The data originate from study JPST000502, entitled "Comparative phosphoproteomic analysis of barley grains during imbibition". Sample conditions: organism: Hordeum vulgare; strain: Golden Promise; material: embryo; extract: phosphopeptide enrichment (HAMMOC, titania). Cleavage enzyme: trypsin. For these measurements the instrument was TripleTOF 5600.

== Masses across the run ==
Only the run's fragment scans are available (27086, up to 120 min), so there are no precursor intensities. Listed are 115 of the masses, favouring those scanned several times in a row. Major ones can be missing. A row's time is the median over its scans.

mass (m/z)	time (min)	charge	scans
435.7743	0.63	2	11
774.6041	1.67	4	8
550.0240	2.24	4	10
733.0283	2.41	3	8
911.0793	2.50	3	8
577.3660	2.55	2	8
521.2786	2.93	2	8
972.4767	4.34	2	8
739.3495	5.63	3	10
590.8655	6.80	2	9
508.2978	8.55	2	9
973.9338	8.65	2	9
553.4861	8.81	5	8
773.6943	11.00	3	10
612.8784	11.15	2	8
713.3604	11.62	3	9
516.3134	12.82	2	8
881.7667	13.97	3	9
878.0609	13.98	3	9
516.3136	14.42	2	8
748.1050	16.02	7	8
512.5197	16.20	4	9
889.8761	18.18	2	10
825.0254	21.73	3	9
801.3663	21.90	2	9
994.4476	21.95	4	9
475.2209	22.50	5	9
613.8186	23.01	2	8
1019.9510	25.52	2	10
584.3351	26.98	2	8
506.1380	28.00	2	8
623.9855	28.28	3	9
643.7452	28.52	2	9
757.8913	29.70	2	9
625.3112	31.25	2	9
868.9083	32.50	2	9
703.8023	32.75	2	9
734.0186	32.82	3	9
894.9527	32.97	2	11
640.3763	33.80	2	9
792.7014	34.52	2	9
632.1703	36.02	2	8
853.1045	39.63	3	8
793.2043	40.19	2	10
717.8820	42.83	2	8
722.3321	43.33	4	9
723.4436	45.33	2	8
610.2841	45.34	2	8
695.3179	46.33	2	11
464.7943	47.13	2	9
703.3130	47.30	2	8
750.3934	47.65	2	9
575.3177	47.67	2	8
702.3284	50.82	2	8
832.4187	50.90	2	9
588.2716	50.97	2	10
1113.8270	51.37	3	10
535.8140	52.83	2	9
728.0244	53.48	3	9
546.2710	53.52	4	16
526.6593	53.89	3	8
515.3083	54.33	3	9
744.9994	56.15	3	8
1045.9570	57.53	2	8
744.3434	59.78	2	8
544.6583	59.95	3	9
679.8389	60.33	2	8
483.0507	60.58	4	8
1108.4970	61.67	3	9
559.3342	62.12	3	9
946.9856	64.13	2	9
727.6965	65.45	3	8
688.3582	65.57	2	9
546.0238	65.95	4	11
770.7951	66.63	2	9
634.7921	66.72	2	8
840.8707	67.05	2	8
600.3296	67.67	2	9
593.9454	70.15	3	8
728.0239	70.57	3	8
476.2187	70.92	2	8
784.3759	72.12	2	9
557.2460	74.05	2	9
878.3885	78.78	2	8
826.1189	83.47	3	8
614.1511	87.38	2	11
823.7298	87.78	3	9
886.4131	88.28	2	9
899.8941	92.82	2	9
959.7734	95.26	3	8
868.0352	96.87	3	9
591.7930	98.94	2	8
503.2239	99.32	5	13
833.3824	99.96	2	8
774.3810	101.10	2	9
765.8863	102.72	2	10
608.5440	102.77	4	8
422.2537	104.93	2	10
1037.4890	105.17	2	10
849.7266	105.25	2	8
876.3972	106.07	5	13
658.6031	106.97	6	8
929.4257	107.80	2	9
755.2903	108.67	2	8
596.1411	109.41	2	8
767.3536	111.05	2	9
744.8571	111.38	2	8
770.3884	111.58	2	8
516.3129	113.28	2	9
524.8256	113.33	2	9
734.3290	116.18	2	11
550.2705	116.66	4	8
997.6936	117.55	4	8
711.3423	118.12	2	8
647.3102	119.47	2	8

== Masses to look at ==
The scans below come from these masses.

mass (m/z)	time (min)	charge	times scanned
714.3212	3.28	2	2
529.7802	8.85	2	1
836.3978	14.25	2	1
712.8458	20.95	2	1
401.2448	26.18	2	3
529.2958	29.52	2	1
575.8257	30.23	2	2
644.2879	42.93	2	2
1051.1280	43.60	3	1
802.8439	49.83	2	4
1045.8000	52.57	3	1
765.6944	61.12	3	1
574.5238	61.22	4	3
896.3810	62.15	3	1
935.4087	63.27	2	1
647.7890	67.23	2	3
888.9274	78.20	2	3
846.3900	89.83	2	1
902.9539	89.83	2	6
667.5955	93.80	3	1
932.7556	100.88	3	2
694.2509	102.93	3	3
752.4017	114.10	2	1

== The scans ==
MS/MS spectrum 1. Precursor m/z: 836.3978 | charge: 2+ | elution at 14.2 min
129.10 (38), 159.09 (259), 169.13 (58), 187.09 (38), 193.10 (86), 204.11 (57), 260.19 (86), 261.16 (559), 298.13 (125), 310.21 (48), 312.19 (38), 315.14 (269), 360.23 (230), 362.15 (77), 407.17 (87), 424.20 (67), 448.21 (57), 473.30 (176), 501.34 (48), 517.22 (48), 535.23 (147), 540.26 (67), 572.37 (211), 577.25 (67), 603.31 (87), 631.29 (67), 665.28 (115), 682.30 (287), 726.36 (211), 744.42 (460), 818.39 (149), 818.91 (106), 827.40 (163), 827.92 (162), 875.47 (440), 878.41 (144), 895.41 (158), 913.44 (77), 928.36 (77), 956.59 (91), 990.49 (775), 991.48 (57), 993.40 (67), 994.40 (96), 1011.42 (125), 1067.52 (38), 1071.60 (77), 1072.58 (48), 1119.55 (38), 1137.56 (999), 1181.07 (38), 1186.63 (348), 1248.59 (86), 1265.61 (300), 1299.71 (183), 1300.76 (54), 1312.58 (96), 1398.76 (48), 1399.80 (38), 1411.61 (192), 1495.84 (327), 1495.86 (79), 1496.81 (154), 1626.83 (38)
Matched peaks: 193.10 (a2); 261.16 (y3); 315.14 (int WQ); 360.23 (y4); 407.17 (b3); 473.30 (y5); 517.22 (b4-H2O); 535.23 (b4); 572.37 (y6); 665.28 (b5-NH3); 682.30 (b5); 726.36 (y13++); 744.42 (y8); 827.40 (p-H2O++); 875.47 (y9); 928.36 (b7); 990.49 (y10); 1119.55 (y11-H2O); 1137.56 (y11); 1248.59 (y12-NH3); 1265.61 (y12); 1312.58 (b11); 1411.61 (b12)
Best hit: GYWQFDMGDVLVGGK - very strong, 99%

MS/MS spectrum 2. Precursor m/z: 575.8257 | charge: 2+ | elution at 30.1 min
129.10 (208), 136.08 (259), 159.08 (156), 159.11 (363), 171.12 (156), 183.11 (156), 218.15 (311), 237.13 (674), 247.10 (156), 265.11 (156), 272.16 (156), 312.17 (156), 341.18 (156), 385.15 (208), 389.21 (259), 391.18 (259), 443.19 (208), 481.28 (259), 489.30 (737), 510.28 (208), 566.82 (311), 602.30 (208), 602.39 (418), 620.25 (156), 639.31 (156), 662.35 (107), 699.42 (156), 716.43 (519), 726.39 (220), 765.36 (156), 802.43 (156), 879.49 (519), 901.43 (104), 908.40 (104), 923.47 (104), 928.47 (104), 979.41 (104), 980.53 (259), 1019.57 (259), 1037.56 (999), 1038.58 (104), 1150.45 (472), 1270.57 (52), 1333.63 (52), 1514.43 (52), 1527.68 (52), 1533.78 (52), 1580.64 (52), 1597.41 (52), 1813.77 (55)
Matched peaks: 136.08 (Imm-Y); 159.08 (int GT); 171.12 (b2); 218.15 (y2); 272.16 (b3); 489.30 (y5); 510.28 (y10-H2O++); 566.82 (p-H2O++); 602.39 (y6); 662.35 (b6); 716.43 (y7); 879.49 (y8); 980.53 (y9); 1019.57 (y10-H2O); 1037.56 (y10)
Best hit: IGTYNLSIAAK - moderate, 80%; IGTYNLAISAK - very weak, 15%

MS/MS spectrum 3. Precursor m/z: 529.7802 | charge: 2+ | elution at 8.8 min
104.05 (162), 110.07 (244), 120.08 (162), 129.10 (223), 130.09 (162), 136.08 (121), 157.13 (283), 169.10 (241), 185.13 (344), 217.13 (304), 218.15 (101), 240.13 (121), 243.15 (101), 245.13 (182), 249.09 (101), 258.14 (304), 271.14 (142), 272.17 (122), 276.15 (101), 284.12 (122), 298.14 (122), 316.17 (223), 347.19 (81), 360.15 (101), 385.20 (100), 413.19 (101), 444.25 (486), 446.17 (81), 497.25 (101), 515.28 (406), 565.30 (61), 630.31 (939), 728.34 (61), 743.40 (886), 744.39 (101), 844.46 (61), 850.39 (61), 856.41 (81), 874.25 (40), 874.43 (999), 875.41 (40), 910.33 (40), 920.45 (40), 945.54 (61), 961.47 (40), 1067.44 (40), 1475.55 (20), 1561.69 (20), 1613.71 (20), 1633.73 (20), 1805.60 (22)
Matched peaks: 104.05 (Imm-M); 129.10 (y1-H2O); 157.13 (a2); 169.10 (int AP); 185.13 (b2); 240.13 (int APA); 245.13 (int LM); 258.14 (y5++); 276.15 (y2); 316.17 (b3); 347.19 (y3); 444.25 (y4); 515.28 (y5); 630.31 (y6); 743.40 (y7); 856.41 (y8-H2O); 874.43 (y8)
Best hit: ALMLDAPAEK - very strong, 99%

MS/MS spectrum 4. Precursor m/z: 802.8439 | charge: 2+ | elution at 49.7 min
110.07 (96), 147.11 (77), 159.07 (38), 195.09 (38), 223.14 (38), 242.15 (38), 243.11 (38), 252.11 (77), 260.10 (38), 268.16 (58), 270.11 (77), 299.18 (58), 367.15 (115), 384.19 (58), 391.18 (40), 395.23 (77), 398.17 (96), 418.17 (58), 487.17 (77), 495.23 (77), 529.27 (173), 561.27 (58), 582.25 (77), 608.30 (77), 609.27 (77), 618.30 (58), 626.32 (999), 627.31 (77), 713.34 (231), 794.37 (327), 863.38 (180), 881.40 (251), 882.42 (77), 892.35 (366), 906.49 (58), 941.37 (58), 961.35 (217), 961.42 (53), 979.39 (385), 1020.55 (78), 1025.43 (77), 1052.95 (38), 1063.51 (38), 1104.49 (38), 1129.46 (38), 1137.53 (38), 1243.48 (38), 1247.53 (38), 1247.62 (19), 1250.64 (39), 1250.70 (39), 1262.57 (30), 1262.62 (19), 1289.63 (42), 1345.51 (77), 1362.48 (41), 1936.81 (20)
Matched peaks: 242.15 (y2-H2O); 270.11 (int PGD); 398.17 (int PGDQ); 529.27 (y5); 608.30 (y6-H2O); 626.32 (y6); 713.34 (y7); 794.37 (b9-H3PO4); 881.40 (b10-H3PO4); 892.35 (b9); 979.39 (b10); 1020.55 (y10); 1247.53 (b14-H3PO4); 1345.51 (b14)
Best hit: TGSGDS(+79.97)PPISPPGDQI - strong, 85%

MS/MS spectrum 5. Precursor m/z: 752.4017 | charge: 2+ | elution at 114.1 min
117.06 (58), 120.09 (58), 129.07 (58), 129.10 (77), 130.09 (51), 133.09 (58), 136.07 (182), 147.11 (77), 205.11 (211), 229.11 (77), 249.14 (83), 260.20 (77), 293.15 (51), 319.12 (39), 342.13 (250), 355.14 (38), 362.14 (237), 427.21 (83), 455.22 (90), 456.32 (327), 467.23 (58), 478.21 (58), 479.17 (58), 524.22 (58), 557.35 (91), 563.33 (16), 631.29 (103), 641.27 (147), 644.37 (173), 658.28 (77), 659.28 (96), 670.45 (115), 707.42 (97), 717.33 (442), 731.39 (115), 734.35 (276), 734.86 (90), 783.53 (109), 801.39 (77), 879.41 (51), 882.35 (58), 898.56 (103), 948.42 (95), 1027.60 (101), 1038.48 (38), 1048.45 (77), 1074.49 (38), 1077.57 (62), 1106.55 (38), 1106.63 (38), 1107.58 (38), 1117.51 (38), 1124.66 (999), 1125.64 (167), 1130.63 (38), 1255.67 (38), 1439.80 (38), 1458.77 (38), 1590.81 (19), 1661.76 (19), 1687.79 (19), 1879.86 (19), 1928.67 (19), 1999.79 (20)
Matched peaks: 130.09 (y1-NH3); 136.07 (Imm-Y); 260.20 (y2); 342.13 (int PED); 362.14 (b3-H2O); 455.22 (int PEDL); 456.32 (y4); 644.37 (y11++); 670.45 (y6); 783.53 (y7); 898.56 (y8); 1027.60 (y9); 1106.63 (y10-H2O); 1124.66 (y10)
Best hit: DTYPEDLLTPVLK - very strong, 99%

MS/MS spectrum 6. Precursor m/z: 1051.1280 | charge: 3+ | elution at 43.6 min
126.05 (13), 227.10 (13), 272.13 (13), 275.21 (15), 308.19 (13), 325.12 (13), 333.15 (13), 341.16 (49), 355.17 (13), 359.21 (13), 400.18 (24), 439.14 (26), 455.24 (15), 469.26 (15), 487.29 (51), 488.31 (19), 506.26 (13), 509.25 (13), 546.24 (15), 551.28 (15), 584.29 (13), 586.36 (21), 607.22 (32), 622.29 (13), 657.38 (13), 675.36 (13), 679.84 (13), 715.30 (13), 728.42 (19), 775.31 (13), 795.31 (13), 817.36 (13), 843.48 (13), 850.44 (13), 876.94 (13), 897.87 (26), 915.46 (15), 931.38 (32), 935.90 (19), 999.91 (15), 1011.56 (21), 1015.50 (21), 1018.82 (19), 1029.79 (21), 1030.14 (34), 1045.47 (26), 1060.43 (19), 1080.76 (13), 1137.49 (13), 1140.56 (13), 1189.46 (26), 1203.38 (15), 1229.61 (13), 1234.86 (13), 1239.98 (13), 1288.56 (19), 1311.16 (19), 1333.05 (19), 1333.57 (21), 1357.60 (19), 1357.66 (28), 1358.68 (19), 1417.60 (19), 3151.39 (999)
Matched peaks: 272.13 (b2); 275.21 (y2); 341.16 (b3-H3PO4); 400.18 (b7-H2O++); 487.29 (y4); 509.25 (b5-H3PO4); 586.36 (y5); 607.22 (b5); 728.42 (y7); 817.36 (b7); 897.87 (b15++); 1045.47 (p-NH3+++); 1060.43 (b9); 1288.56 (b11); 1333.05 (b24++); 1357.66 (y13); 1417.60 (b12); 3151.39 (p)
Best hit: RDS(+79.97)PAPINEEVEM(+15.99)TEADDVDNAAVPDKK - strong, 90%

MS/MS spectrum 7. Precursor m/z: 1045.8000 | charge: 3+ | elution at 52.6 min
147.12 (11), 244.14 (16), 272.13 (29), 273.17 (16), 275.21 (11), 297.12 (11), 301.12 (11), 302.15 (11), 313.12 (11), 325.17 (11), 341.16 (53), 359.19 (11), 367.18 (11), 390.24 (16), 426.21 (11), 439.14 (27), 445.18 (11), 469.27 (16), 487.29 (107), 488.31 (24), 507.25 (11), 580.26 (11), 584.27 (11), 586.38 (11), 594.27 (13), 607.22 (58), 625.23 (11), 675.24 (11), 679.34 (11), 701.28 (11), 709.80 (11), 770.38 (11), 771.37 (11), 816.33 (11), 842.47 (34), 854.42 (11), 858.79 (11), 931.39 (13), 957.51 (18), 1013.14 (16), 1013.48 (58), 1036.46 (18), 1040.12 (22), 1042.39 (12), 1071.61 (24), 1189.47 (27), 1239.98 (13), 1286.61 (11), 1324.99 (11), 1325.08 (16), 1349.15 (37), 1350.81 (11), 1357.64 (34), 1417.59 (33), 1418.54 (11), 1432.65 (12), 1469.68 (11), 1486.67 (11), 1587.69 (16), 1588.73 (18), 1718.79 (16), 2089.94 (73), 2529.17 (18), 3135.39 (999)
Relative to scan 6, the neutral mass is about 15.98 Da lighter. The peaks in common include that scan's b2, b5, b12, y2, y4 and y13. Moved by the same mass, divided by the ion's charge: scan 6's b24++ to 1325.08.
Matched peaks: 244.14 (a2); 272.13 (b2); 275.21 (y2); 390.24 (y3); 439.14 (b3); 469.27 (y4-H2O); 487.29 (y4); 607.22 (b5); 679.34 (y13++); 816.33 (b14-H2O++); 842.47 (y8); 931.39 (b8); 957.51 (y9); 1013.14 (p-H3PO4+++); 1040.12 (p-NH3+++); 1189.47 (b10); 1286.61 (y12); 1325.08 (b24++); 1349.15 (y25++); 1357.64 (y13); 1417.59 (b12); 1432.65 (y26++); 1469.68 (y14-NH3); 1718.79 (y16); 2529.17 (y23); 3135.39 (p)
Best hit: RDS(+79.97)PAPINEEVEMTEADDVDNAAVPDKK - strong, 90%

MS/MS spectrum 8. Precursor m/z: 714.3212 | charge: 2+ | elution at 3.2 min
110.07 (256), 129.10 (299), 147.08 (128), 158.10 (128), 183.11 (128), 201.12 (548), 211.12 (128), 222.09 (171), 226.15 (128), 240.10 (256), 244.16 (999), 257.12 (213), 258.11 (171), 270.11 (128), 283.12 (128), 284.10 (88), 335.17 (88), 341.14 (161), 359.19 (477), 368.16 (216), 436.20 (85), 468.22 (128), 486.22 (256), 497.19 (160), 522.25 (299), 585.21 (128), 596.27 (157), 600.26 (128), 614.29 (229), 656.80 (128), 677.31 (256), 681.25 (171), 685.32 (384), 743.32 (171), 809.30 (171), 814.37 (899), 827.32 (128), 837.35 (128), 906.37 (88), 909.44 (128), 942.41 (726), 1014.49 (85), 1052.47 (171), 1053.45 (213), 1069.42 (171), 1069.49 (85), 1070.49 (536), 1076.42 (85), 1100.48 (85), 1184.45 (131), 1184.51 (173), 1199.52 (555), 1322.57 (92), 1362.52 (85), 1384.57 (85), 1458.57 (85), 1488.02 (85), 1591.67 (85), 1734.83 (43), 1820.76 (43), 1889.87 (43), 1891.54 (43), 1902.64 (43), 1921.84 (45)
Matched peaks: 129.10 (y1-H2O); 201.12 (a2); 226.15 (y2-H2O); 240.10 (int EQ-H2O); 244.16 (y2); 258.11 (int EQ); 359.19 (y3); 468.22 (b4-H2O); 486.22 (b4); 522.25 (y4); 596.27 (b5-H2O); 600.26 (y9++); 656.80 (y10++); 685.32 (y5); 743.32 (b6); 814.37 (y6); 906.37 (b7); 942.41 (y7); 1052.47 (y8-H2O); 1053.45 (y8-NH3); 1070.49 (y8); 1199.52 (y9)
Best hit: DLEQQEYYDPK - very strong, 99%

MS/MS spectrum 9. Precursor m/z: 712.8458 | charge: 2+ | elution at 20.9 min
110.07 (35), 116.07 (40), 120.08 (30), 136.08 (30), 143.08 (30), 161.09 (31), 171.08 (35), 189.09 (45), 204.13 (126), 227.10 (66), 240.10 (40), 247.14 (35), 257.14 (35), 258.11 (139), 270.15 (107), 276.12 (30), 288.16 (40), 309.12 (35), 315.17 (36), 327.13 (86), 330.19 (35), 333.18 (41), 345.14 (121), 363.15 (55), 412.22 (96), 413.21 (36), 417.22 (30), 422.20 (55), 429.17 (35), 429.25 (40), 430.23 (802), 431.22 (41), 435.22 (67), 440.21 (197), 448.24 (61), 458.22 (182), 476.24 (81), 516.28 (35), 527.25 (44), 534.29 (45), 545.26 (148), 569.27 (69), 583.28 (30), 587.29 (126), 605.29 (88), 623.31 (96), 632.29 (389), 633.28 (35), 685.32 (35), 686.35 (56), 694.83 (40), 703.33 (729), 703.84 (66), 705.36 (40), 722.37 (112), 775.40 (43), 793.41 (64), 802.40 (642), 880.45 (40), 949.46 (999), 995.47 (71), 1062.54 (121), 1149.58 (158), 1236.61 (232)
Matched peaks: 120.08 (Imm-F); 161.09 (a2); 171.08 (b2-H2O); 189.09 (b2); 204.13 (y2); 227.10 (int PE); 247.14 (int FV); 258.11 (b3-H2O); 270.15 (int SSL-H2O); 276.12 (b3); 288.16 (int SSL); 315.17 (y3-H2O); 333.18 (y3); 345.14 (b4-H2O); 363.15 (b4); 412.22 (y4-H2O); 430.23 (y4); 435.22 (int SSLF); 448.24 (a5); 458.22 (b5-H2O); 476.24 (b5); 527.25 (y5-H2O); 545.26 (y5); 605.29 (b6-H2O); 623.31 (b6); 632.29 (y6); 685.32 (y7-H2O); 703.33 (y7); 703.84 (p-H2O++); 722.37 (b7); 775.40 (b8-H2O); 793.41 (b8); 802.40 (y8); 880.45 (b9); 949.46 (y9); 995.47 (b10); 1062.54 (y10); 1149.58 (y11); 1236.61 (y12)
Best hit: STSSLFVASDPEGK - very strong, 99%

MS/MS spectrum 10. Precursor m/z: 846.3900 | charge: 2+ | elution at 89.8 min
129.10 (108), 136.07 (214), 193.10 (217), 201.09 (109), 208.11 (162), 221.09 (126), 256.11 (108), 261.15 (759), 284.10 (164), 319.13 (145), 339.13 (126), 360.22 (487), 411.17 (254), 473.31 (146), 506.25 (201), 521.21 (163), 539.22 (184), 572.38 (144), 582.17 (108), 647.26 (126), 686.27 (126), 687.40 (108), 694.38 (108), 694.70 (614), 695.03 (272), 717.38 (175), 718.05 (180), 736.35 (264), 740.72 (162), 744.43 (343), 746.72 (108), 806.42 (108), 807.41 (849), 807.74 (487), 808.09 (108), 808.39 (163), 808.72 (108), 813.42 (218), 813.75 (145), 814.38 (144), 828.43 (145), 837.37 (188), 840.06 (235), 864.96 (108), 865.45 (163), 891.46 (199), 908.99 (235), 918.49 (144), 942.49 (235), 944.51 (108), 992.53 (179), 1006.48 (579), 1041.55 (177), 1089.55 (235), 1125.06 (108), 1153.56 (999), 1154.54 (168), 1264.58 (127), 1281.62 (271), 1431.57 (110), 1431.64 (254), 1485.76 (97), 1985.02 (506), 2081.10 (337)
Relative to scan 1, this peptide measures about 19.98 Da heavier. The peaks in common include that scan's y3, y4, y5, y6 and y8. Shifted by that mass, divided by the ion's charge: scan 1's y13++ to 736.35.
Matched peaks: 129.10 (y1-H2O); 136.07 (Imm-Y); 193.10 (a2); 221.09 (b2); 261.15 (y3); 360.22 (y4); 411.17 (b3); 473.31 (y5); 521.21 (b4-H2O); 539.22 (b4); 572.38 (y6); 687.40 (y7); 736.35 (y13++); 744.43 (y8); 891.46 (y9); 942.49 (y10-CH4SO); 1006.48 (y10); 1153.56 (y11); 1264.58 (y12-NH3); 1281.62 (y12); 1431.64 (b12)
Best hit: GYW(+3.99)QFDM(+15.99)GDVLVGGK - strong, 90%

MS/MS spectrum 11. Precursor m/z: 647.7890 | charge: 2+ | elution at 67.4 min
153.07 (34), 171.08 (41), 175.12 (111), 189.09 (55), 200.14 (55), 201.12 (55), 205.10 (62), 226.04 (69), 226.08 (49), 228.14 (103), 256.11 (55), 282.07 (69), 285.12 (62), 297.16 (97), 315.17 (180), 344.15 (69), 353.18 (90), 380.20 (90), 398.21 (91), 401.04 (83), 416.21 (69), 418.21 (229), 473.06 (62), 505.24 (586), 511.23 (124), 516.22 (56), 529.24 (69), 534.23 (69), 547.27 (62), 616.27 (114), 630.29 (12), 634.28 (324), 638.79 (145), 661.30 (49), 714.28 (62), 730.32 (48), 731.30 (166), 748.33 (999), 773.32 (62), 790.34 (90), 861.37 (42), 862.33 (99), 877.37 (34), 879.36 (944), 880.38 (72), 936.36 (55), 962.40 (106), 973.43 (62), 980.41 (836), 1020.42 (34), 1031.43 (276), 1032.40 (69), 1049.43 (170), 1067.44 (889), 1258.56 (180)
Matched peaks: 175.12 (y1); 228.14 (b3); 297.16 (b4-H2O); 315.17 (b4); 344.15 (y3-NH3); 416.21 (b5); 418.21 (y4); 505.24 (y5); 534.23 (y10++); 616.27 (y6-H2O); 634.28 (y6); 638.79 (p-H2O++); 661.30 (b7); 730.32 (y7-H2O); 731.30 (y7-NH3); 748.33 (y7); 773.32 (b8-NH3); 790.34 (b8); 862.33 (y8-NH3); 877.37 (b9); 879.36 (y8); 962.40 (y9-H2O); 980.41 (y9); 1049.43 (y10-H2O); 1067.44 (y10)
Best hit: GGLSTMNESGGER - very strong, 99%

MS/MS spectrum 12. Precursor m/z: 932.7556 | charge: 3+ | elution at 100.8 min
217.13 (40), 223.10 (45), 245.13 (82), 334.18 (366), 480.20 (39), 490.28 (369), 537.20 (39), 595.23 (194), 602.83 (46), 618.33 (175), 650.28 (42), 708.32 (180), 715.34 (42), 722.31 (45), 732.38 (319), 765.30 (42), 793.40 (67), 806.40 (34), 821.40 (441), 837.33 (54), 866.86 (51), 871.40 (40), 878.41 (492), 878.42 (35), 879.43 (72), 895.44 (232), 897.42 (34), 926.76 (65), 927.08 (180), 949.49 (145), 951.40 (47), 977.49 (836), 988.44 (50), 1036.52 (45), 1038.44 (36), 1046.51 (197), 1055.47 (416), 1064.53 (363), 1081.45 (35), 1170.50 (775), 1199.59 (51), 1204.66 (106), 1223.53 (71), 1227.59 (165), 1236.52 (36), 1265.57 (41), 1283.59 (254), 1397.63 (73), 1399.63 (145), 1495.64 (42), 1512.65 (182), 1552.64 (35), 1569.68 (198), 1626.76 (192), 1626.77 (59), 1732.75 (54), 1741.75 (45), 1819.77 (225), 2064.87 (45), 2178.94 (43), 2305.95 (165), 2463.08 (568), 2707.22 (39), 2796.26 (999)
Matched peaks: 217.13 (int PF-CO); 245.13 (int PF); 334.18 (y3); 480.20 (b3); 490.28 (y4); 595.23 (b4); 618.33 (y5); 708.32 (b5); 732.38 (y6); 793.40 (a6); 821.40 (b6); 866.86 (y14++); 871.40 (b15++); 878.41 (y7-NH3); 878.42 (b7); 895.44 (y7); 926.76 (p-H2O+++); 927.08 (p-NH3+++); 949.49 (a8); 951.40 (b16++); 977.49 (b8); 988.44 (y17++); 1036.52 (a9); 1038.44 (y8-NH3); 1046.51 (b9-H2O); 1055.47 (y8); 1064.53 (b9); 1081.45 (b18-NH3++); 1170.50 (y9); 1199.59 (a10); 1223.53 (b20-NH3++); 1227.59 (b10); 1265.57 (y10-H2O); 1283.59 (y10); 1397.63 (y11); 1399.63 (b12); 1495.64 (b13-H2O); 1512.65 (y12); 1552.64 (y13-NH3); 1569.68 (y13); 1626.76 (b14); 1732.75 (y14); 1741.75 (b15); 1819.77 (y15); 2064.87 (b17); 2178.94 (b18); 2463.08 (b20); 2707.22 (b22); 2796.26 (p)
Best hit: RYC(+57.02)DLLGVSYGDNLDC(+57.02)YNQRPFA - very strong, 99%

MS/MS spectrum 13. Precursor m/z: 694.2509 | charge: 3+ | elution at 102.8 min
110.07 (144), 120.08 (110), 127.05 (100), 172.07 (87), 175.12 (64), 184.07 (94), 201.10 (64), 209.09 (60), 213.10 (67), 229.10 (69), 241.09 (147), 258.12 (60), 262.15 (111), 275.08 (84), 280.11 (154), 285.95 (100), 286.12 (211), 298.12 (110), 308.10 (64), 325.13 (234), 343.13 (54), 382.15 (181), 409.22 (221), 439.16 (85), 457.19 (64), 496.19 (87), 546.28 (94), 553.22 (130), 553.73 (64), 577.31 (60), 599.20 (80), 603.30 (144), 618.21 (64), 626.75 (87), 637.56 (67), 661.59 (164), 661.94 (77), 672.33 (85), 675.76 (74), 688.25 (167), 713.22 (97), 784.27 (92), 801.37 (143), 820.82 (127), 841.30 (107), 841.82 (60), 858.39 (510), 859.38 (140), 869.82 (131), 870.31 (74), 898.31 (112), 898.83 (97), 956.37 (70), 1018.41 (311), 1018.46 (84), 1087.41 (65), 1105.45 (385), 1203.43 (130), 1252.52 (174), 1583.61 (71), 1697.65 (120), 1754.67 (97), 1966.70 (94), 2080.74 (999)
Matched peaks: 110.07 (Imm-H); 120.08 (Imm-F); 172.07 (b3); 175.12 (y1); 229.10 (b4); 258.12 (a5); 262.15 (y2); 275.08 (int GGC(+57.02)); 286.12 (b5); 325.13 (b6-H2O); 343.13 (b6); 382.15 (b7-H2O); 409.22 (y3); 457.19 (b8); 496.19 (b9-H2O); 546.28 (y4); 553.22 (y10-H3PO4++); 603.30 (y5); 661.59 (p-H3PO4+++); 672.33 (y6-H3PO4); 675.76 (y11++); 688.25 (p-H2O+++); 784.27 (y13++); 801.37 (y7-H3PO4); 820.82 (y16-H3PO4++); 841.30 (y15++); 858.39 (y8-H3PO4); 869.82 (y16++); 898.31 (y17++); 956.37 (y8); 1018.41 (y9-H3PO4); 1105.45 (y10-H3PO4); 1203.43 (y10); 1252.52 (y11-H3PO4); 1583.61 (y15-H3PO4); 1697.65 (y17-H3PO4); 1754.67 (y18-H3PO4); 1966.70 (y20); 2080.74 (p)
Best hit: GGGGGGGGGGC(+57.02)FSC(+57.02)GES(+79.97)GHFSR - very strong, 99%

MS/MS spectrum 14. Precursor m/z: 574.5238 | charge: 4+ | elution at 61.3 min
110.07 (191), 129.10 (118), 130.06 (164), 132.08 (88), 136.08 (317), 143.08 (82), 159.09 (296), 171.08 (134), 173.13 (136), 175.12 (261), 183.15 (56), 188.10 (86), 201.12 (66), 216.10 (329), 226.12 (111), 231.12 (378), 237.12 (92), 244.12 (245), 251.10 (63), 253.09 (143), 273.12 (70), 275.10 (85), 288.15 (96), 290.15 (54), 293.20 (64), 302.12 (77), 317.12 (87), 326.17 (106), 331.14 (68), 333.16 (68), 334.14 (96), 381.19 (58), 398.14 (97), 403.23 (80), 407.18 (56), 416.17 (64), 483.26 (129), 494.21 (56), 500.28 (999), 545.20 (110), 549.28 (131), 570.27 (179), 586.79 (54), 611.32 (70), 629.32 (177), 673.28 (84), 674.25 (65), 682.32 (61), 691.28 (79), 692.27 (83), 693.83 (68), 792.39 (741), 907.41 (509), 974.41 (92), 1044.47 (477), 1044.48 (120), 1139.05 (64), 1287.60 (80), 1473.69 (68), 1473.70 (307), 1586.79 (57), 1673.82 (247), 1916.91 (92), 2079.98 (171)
Matched peaks: 110.07 (Imm-H); 136.08 (Imm-Y); 159.09 (Imm-W); 175.12 (y1); 188.10 (a2); 216.10 (b2); 253.09 (int HD); 273.12 (y2-NH3); 290.15 (y2); 326.17 (int PLD); 331.14 (int GWS); 403.23 (y3); 483.26 (y4-NH3); 494.21 (int YGWS); 500.28 (y4); 545.20 (int HDYE); 570.27 (p-NH3++++); 586.79 (y9++); 611.32 (y5-H2O); 629.32 (y5); 691.28 (b6-H2O); 692.27 (b6-NH3); 693.83 (y11++); 792.39 (y6); 907.41 (y7); 1044.48 (y8); 1287.60 (y10); 1473.70 (y12); 1586.79 (y13); 1673.82 (y14); 1916.91 (y16); 2079.98 (y17)
Best hit: NTYGWSISVDKHDYEPLDR - very strong, 99%

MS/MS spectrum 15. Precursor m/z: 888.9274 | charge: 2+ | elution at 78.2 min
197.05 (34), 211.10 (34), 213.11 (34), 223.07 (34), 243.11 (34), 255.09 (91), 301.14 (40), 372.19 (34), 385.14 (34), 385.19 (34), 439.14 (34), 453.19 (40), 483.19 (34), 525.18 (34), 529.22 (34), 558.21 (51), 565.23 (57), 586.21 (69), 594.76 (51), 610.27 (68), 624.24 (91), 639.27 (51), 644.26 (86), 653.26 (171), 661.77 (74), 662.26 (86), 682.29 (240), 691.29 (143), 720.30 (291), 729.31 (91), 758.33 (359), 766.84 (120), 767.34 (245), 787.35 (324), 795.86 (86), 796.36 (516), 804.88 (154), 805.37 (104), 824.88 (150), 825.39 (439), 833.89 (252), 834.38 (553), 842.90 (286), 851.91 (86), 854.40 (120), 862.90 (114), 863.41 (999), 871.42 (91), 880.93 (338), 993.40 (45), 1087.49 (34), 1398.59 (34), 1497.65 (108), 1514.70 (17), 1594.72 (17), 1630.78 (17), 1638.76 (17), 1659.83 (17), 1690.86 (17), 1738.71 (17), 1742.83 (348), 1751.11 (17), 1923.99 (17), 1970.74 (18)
Matched peaks: -
Best hit: no peptide assigned

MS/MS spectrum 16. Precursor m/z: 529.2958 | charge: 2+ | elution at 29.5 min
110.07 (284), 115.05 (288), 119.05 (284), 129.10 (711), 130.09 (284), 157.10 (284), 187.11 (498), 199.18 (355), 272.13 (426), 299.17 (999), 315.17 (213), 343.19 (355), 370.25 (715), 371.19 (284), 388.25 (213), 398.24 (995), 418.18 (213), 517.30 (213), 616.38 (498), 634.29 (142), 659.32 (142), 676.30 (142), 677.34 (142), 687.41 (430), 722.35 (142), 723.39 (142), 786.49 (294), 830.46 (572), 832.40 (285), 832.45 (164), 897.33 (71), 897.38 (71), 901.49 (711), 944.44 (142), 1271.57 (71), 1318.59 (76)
Matched peaks: 129.10 (a2); 130.09 (y1-NH3); 157.10 (b2); 187.11 (y2-NH3); 272.13 (b3); 370.25 (y4-H2O); 371.19 (b4); 388.25 (y4); 517.30 (y5); 616.38 (y6); 687.41 (y7); 723.39 (b8-H2O); 786.49 (y8); 901.49 (y9)
Best hit: GVDVAVEALGK - very strong, 99%

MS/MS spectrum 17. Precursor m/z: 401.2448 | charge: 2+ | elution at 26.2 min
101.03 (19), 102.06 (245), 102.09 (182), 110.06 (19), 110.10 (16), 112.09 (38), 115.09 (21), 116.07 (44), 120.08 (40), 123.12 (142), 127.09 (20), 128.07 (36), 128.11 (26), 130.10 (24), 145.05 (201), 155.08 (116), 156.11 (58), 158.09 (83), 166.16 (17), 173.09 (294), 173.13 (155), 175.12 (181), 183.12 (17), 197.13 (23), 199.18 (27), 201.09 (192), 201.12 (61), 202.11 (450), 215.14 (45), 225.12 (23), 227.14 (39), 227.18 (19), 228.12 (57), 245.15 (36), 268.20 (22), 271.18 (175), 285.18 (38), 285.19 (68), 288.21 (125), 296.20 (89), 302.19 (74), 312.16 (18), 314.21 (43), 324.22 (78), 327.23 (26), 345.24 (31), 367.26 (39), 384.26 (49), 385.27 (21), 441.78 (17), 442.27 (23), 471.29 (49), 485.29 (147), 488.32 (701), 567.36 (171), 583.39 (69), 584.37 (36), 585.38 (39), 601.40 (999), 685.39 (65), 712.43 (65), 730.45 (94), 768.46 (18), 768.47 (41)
Matched peaks: 112.09 (Imm-R-NH3); 158.09 (y1-NH3); 173.09 (a2); 173.13 (int LS-CO); 175.12 (y1); 199.18 (int LL-CO); 201.09 (b2); 201.12 (int LS); 227.18 (int LL); 271.18 (y2-NH3); 288.21 (y2); 296.20 (int LSL-H2O); 314.21 (int LSL); 384.26 (y3-NH3); 471.29 (y4-NH3); 488.32 (y4); 583.39 (y5-H2O); 584.37 (y5-NH3); 601.40 (y5); 712.43 (y6-H2O); 730.45 (y6)
Best hit: AELSLLR - very strong, 98%

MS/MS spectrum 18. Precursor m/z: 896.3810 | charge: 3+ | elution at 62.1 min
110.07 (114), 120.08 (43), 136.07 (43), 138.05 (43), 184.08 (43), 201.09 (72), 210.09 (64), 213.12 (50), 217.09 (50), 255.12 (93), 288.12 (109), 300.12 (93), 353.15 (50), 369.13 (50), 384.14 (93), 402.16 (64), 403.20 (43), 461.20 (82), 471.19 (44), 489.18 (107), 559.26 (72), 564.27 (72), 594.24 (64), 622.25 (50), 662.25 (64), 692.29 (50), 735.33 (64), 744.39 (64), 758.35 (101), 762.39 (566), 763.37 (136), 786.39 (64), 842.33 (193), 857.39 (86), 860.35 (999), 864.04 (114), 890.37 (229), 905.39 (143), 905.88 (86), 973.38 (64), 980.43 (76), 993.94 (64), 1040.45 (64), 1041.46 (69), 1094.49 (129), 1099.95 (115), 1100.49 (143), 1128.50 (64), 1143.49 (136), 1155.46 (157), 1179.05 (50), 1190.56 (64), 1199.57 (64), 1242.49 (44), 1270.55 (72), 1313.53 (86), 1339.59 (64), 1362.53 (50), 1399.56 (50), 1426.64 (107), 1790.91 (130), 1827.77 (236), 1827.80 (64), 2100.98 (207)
Matched peaks: 120.08 (Imm-F); 184.08 (b3-H2O); 384.14 (b5-H2O); 402.16 (b5); 564.27 (y6-H3PO4); 662.25 (y6); 762.39 (y8-H3PO4); 842.33 (y8-H2O); 860.35 (y8); 890.37 (p-H2O+++); 905.39 (b18-H2O++); 905.88 (b18-NH3++); 993.94 (y18++); 1094.49 (y21-H3PO4++); 1099.95 (y20++); 1143.49 (y21++); 1190.56 (y12-H3PO4); 1242.49 (b24++); 1270.55 (y12-H2O); 1399.56 (b14); 1827.77 (b18); 2100.98 (y20-H3PO4)
Best hit: GGSAESPDSVHNNFEDALPTS(+79.97)GSFGK - weak, 45%; GGSAESPDSVHNNFEDALPTSGS(+79.97)FGK - weak, 40%

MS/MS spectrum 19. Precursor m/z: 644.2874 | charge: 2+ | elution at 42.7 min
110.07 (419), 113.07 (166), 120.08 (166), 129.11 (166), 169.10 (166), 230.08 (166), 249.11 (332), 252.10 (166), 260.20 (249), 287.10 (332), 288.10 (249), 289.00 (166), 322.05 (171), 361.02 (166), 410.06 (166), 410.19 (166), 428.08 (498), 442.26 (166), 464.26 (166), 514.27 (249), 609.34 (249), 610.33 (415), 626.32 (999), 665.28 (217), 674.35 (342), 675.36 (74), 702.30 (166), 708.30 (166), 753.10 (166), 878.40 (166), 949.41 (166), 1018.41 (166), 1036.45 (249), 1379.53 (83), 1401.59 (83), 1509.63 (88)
Matched peaks: -
Best hit: no confident match

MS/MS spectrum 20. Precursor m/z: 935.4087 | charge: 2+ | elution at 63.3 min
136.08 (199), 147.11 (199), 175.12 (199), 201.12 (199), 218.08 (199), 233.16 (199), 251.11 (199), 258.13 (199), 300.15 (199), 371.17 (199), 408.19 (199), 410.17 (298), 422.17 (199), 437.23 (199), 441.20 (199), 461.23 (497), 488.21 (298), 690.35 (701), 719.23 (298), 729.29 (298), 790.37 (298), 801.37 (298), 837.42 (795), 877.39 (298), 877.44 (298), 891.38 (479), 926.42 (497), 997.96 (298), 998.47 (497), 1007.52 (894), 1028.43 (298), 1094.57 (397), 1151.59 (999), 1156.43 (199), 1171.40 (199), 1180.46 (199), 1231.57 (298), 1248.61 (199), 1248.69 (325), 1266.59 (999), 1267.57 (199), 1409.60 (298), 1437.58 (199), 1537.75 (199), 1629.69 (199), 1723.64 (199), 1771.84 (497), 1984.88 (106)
Matched peaks: 175.12 (y1); 690.35 (y8); 719.23 (b6); 801.37 (y17-H2O++); 837.42 (y9); 1007.52 (y11); 1094.57 (y12); 1151.59 (y13); 1180.46 (b11); 1248.61 (y14-H2O); 1266.59 (y14)
Best hit: YSS(+79.97)SVDGSGLFSAAGSAAR - weak, 45%; YSSS(+79.97)VDGSGLFSAAGSAAR - very weak, 35%; YS(+79.97)SSVDGSGLFSAAGSAAR - very weak, 10%

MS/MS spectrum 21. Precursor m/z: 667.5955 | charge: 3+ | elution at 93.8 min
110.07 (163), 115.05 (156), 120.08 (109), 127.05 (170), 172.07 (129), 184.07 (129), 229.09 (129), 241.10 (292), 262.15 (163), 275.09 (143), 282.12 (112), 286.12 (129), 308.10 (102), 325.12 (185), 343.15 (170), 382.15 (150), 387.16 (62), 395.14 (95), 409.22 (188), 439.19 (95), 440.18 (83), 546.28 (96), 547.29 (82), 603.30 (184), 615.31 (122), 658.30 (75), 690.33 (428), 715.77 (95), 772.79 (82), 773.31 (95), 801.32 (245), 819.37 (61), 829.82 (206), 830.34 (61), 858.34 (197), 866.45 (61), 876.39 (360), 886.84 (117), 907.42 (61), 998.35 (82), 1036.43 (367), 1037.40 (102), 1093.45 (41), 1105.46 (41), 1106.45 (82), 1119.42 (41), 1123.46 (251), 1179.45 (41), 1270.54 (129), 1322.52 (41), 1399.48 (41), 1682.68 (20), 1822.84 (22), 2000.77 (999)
Compared with scan 13, this peptide measures about 79.97 Da lighter. Shared peaks include scan 13's b3, b4, y2, y3, y4 and y5. Moved by the same mass, divided by the ion's charge: that scan's y8 to 876.39, y10 to 1123.46, y15++ to 801.32, y17++ to 858.34.
Matched peaks: 110.07 (Imm-H); 120.08 (Imm-F); 172.07 (b3); 229.09 (b4); 262.15 (y2); 382.15 (b7-H2O); 395.14 (int C(+57.02)FS); 409.22 (y3); 546.28 (y4); 603.30 (y5); 690.33 (y6); 715.77 (y12++); 801.32 (y15++); 819.37 (y7); 829.82 (y16++); 858.34 (y17++); 876.39 (y8); 886.84 (y18++); 1036.43 (y9); 1105.46 (y10-H2O); 1123.46 (y10); 1270.54 (y11); 2000.77 (p)
Best hit: GGGGGGGGGGC(+57.02)FSC(+57.02)GESGHFSR - very strong, 99%

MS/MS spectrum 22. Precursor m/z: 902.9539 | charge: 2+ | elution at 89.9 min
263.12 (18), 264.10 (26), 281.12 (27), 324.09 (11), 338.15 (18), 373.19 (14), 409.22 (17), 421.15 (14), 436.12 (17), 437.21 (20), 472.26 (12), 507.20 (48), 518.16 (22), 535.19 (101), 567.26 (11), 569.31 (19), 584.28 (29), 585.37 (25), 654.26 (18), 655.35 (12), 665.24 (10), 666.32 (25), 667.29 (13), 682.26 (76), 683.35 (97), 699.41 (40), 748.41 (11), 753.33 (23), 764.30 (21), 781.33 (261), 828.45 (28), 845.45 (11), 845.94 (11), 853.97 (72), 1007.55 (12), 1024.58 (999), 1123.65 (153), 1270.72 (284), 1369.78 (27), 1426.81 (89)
Matched peaks: 281.12 (b3-H3PO4); 324.09 (int S(+79.97)GV); 338.15 (b4-H3PO4); 421.15 (int PS(+79.97)GV); 436.12 (b4); 507.20 (a5); 518.16 (b5-NH3); 535.19 (b5); 584.28 (b6-H3PO4); 585.37 (y5); 654.26 (a6); 665.24 (b6-NH3); 667.29 (int PS(+79.97)GVFV); 682.26 (b6); 683.35 (b7-H3PO4); 699.41 (y6); 748.41 (y14-H3PO4++); 753.33 (a7); 764.30 (b7-NH3); 781.33 (b7); 828.45 (y7); 845.94 (y15++); 853.97 (p-H3PO4++); 1007.55 (y9-NH3); 1024.58 (y9); 1123.65 (y10); 1270.72 (y11); 1369.78 (y12); 1426.81 (y13)
Best hit: NPS(+79.97)GVFVPVENPVITR - very strong, 99%

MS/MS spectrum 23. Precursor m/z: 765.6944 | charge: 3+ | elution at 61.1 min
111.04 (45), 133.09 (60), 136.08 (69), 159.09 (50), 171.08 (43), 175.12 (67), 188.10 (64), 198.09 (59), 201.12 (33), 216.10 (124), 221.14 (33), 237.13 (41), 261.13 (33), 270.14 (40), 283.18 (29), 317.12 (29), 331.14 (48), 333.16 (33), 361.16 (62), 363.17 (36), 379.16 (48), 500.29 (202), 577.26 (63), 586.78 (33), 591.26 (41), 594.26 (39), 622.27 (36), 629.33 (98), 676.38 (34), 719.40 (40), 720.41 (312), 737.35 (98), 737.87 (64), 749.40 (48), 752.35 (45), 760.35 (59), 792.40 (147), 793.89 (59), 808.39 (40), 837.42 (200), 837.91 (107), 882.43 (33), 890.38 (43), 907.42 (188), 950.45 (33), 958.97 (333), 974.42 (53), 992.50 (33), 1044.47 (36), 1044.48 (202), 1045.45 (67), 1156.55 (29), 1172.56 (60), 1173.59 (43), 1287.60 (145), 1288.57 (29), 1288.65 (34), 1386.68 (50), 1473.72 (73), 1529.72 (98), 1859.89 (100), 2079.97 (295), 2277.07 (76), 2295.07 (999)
Same neutral mass as scan 14, at another charge and at about the same time. Shared peaks include that scan's y5, y6, y7, y8, y9++, y10, y12 and y17.
Matched peaks: 136.08 (Imm-Y); 159.09 (Imm-W); 175.12 (y1); 188.10 (a2); 216.10 (b2); 331.14 (int GWS); 361.16 (b3-H2O); 379.16 (b3); 500.29 (y4); 586.78 (y9++); 622.27 (b5); 629.33 (y5); 737.35 (y12++); 752.35 (b13++); 792.40 (y6); 793.89 (y13++); 837.42 (y14++); 890.38 (y7-NH3); 907.42 (y7); 950.45 (y16-NH3++); 958.97 (y16++); 1044.48 (y8); 1172.56 (y9); 1287.60 (y10); 1386.68 (y11); 1473.72 (y12); 1859.89 (y15); 2079.97 (y17); 2295.07 (p)
Best hit: NTYGWSISVDKHDYEPLDR - very strong, 99%

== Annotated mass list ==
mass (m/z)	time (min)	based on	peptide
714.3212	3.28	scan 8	DLEQQEYYDPK
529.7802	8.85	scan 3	ALMLDAPAEK
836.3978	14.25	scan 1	GYWQFDMGDVLVGGK
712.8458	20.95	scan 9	STSSLFVASDPEGK
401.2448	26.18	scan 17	AELSLLR
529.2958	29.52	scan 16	GVDVAVEALGK
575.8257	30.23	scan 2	IGTYNLSIAAK (uncertain)
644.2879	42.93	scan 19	no label
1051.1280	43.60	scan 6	RDS(+79.97)PAPINEEVEM(+15.99)TEADDVDNAAVPDKK
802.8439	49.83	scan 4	TGSGDS(+79.97)PPISPPGDQI
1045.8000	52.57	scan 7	RDS(+79.97)PAPINEEVEMTEADDVDNAAVPDKK
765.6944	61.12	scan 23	NTYGWSISVDKHDYEPLDR
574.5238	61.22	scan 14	NTYGWSISVDKHDYEPLDR
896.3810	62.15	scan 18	GGSAESPDSVHNNFEDALPTS(+79.97)GSFGK (site uncertain)
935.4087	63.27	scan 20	YSS(+79.97)SVDGSGLFSAAGSAAR (site uncertain)
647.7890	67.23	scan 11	GGLSTMNESGGER
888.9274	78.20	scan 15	no label
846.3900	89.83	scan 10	GYW(+3.99)QFDM(+15.99)GDVLVGGK
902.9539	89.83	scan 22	NPS(+79.97)GVFVPVENPVITR
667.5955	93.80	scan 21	GGGGGGGGGGC(+57.02)FSC(+57.02)GESGHFSR
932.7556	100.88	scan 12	RYC(+57.02)DLLGVSYGDNLDC(+57.02)YNQRPFA
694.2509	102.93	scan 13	GGGGGGGGGGC(+57.02)FSC(+57.02)GES(+79.97)GHFSR
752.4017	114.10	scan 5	DTYPEDLLTPVLK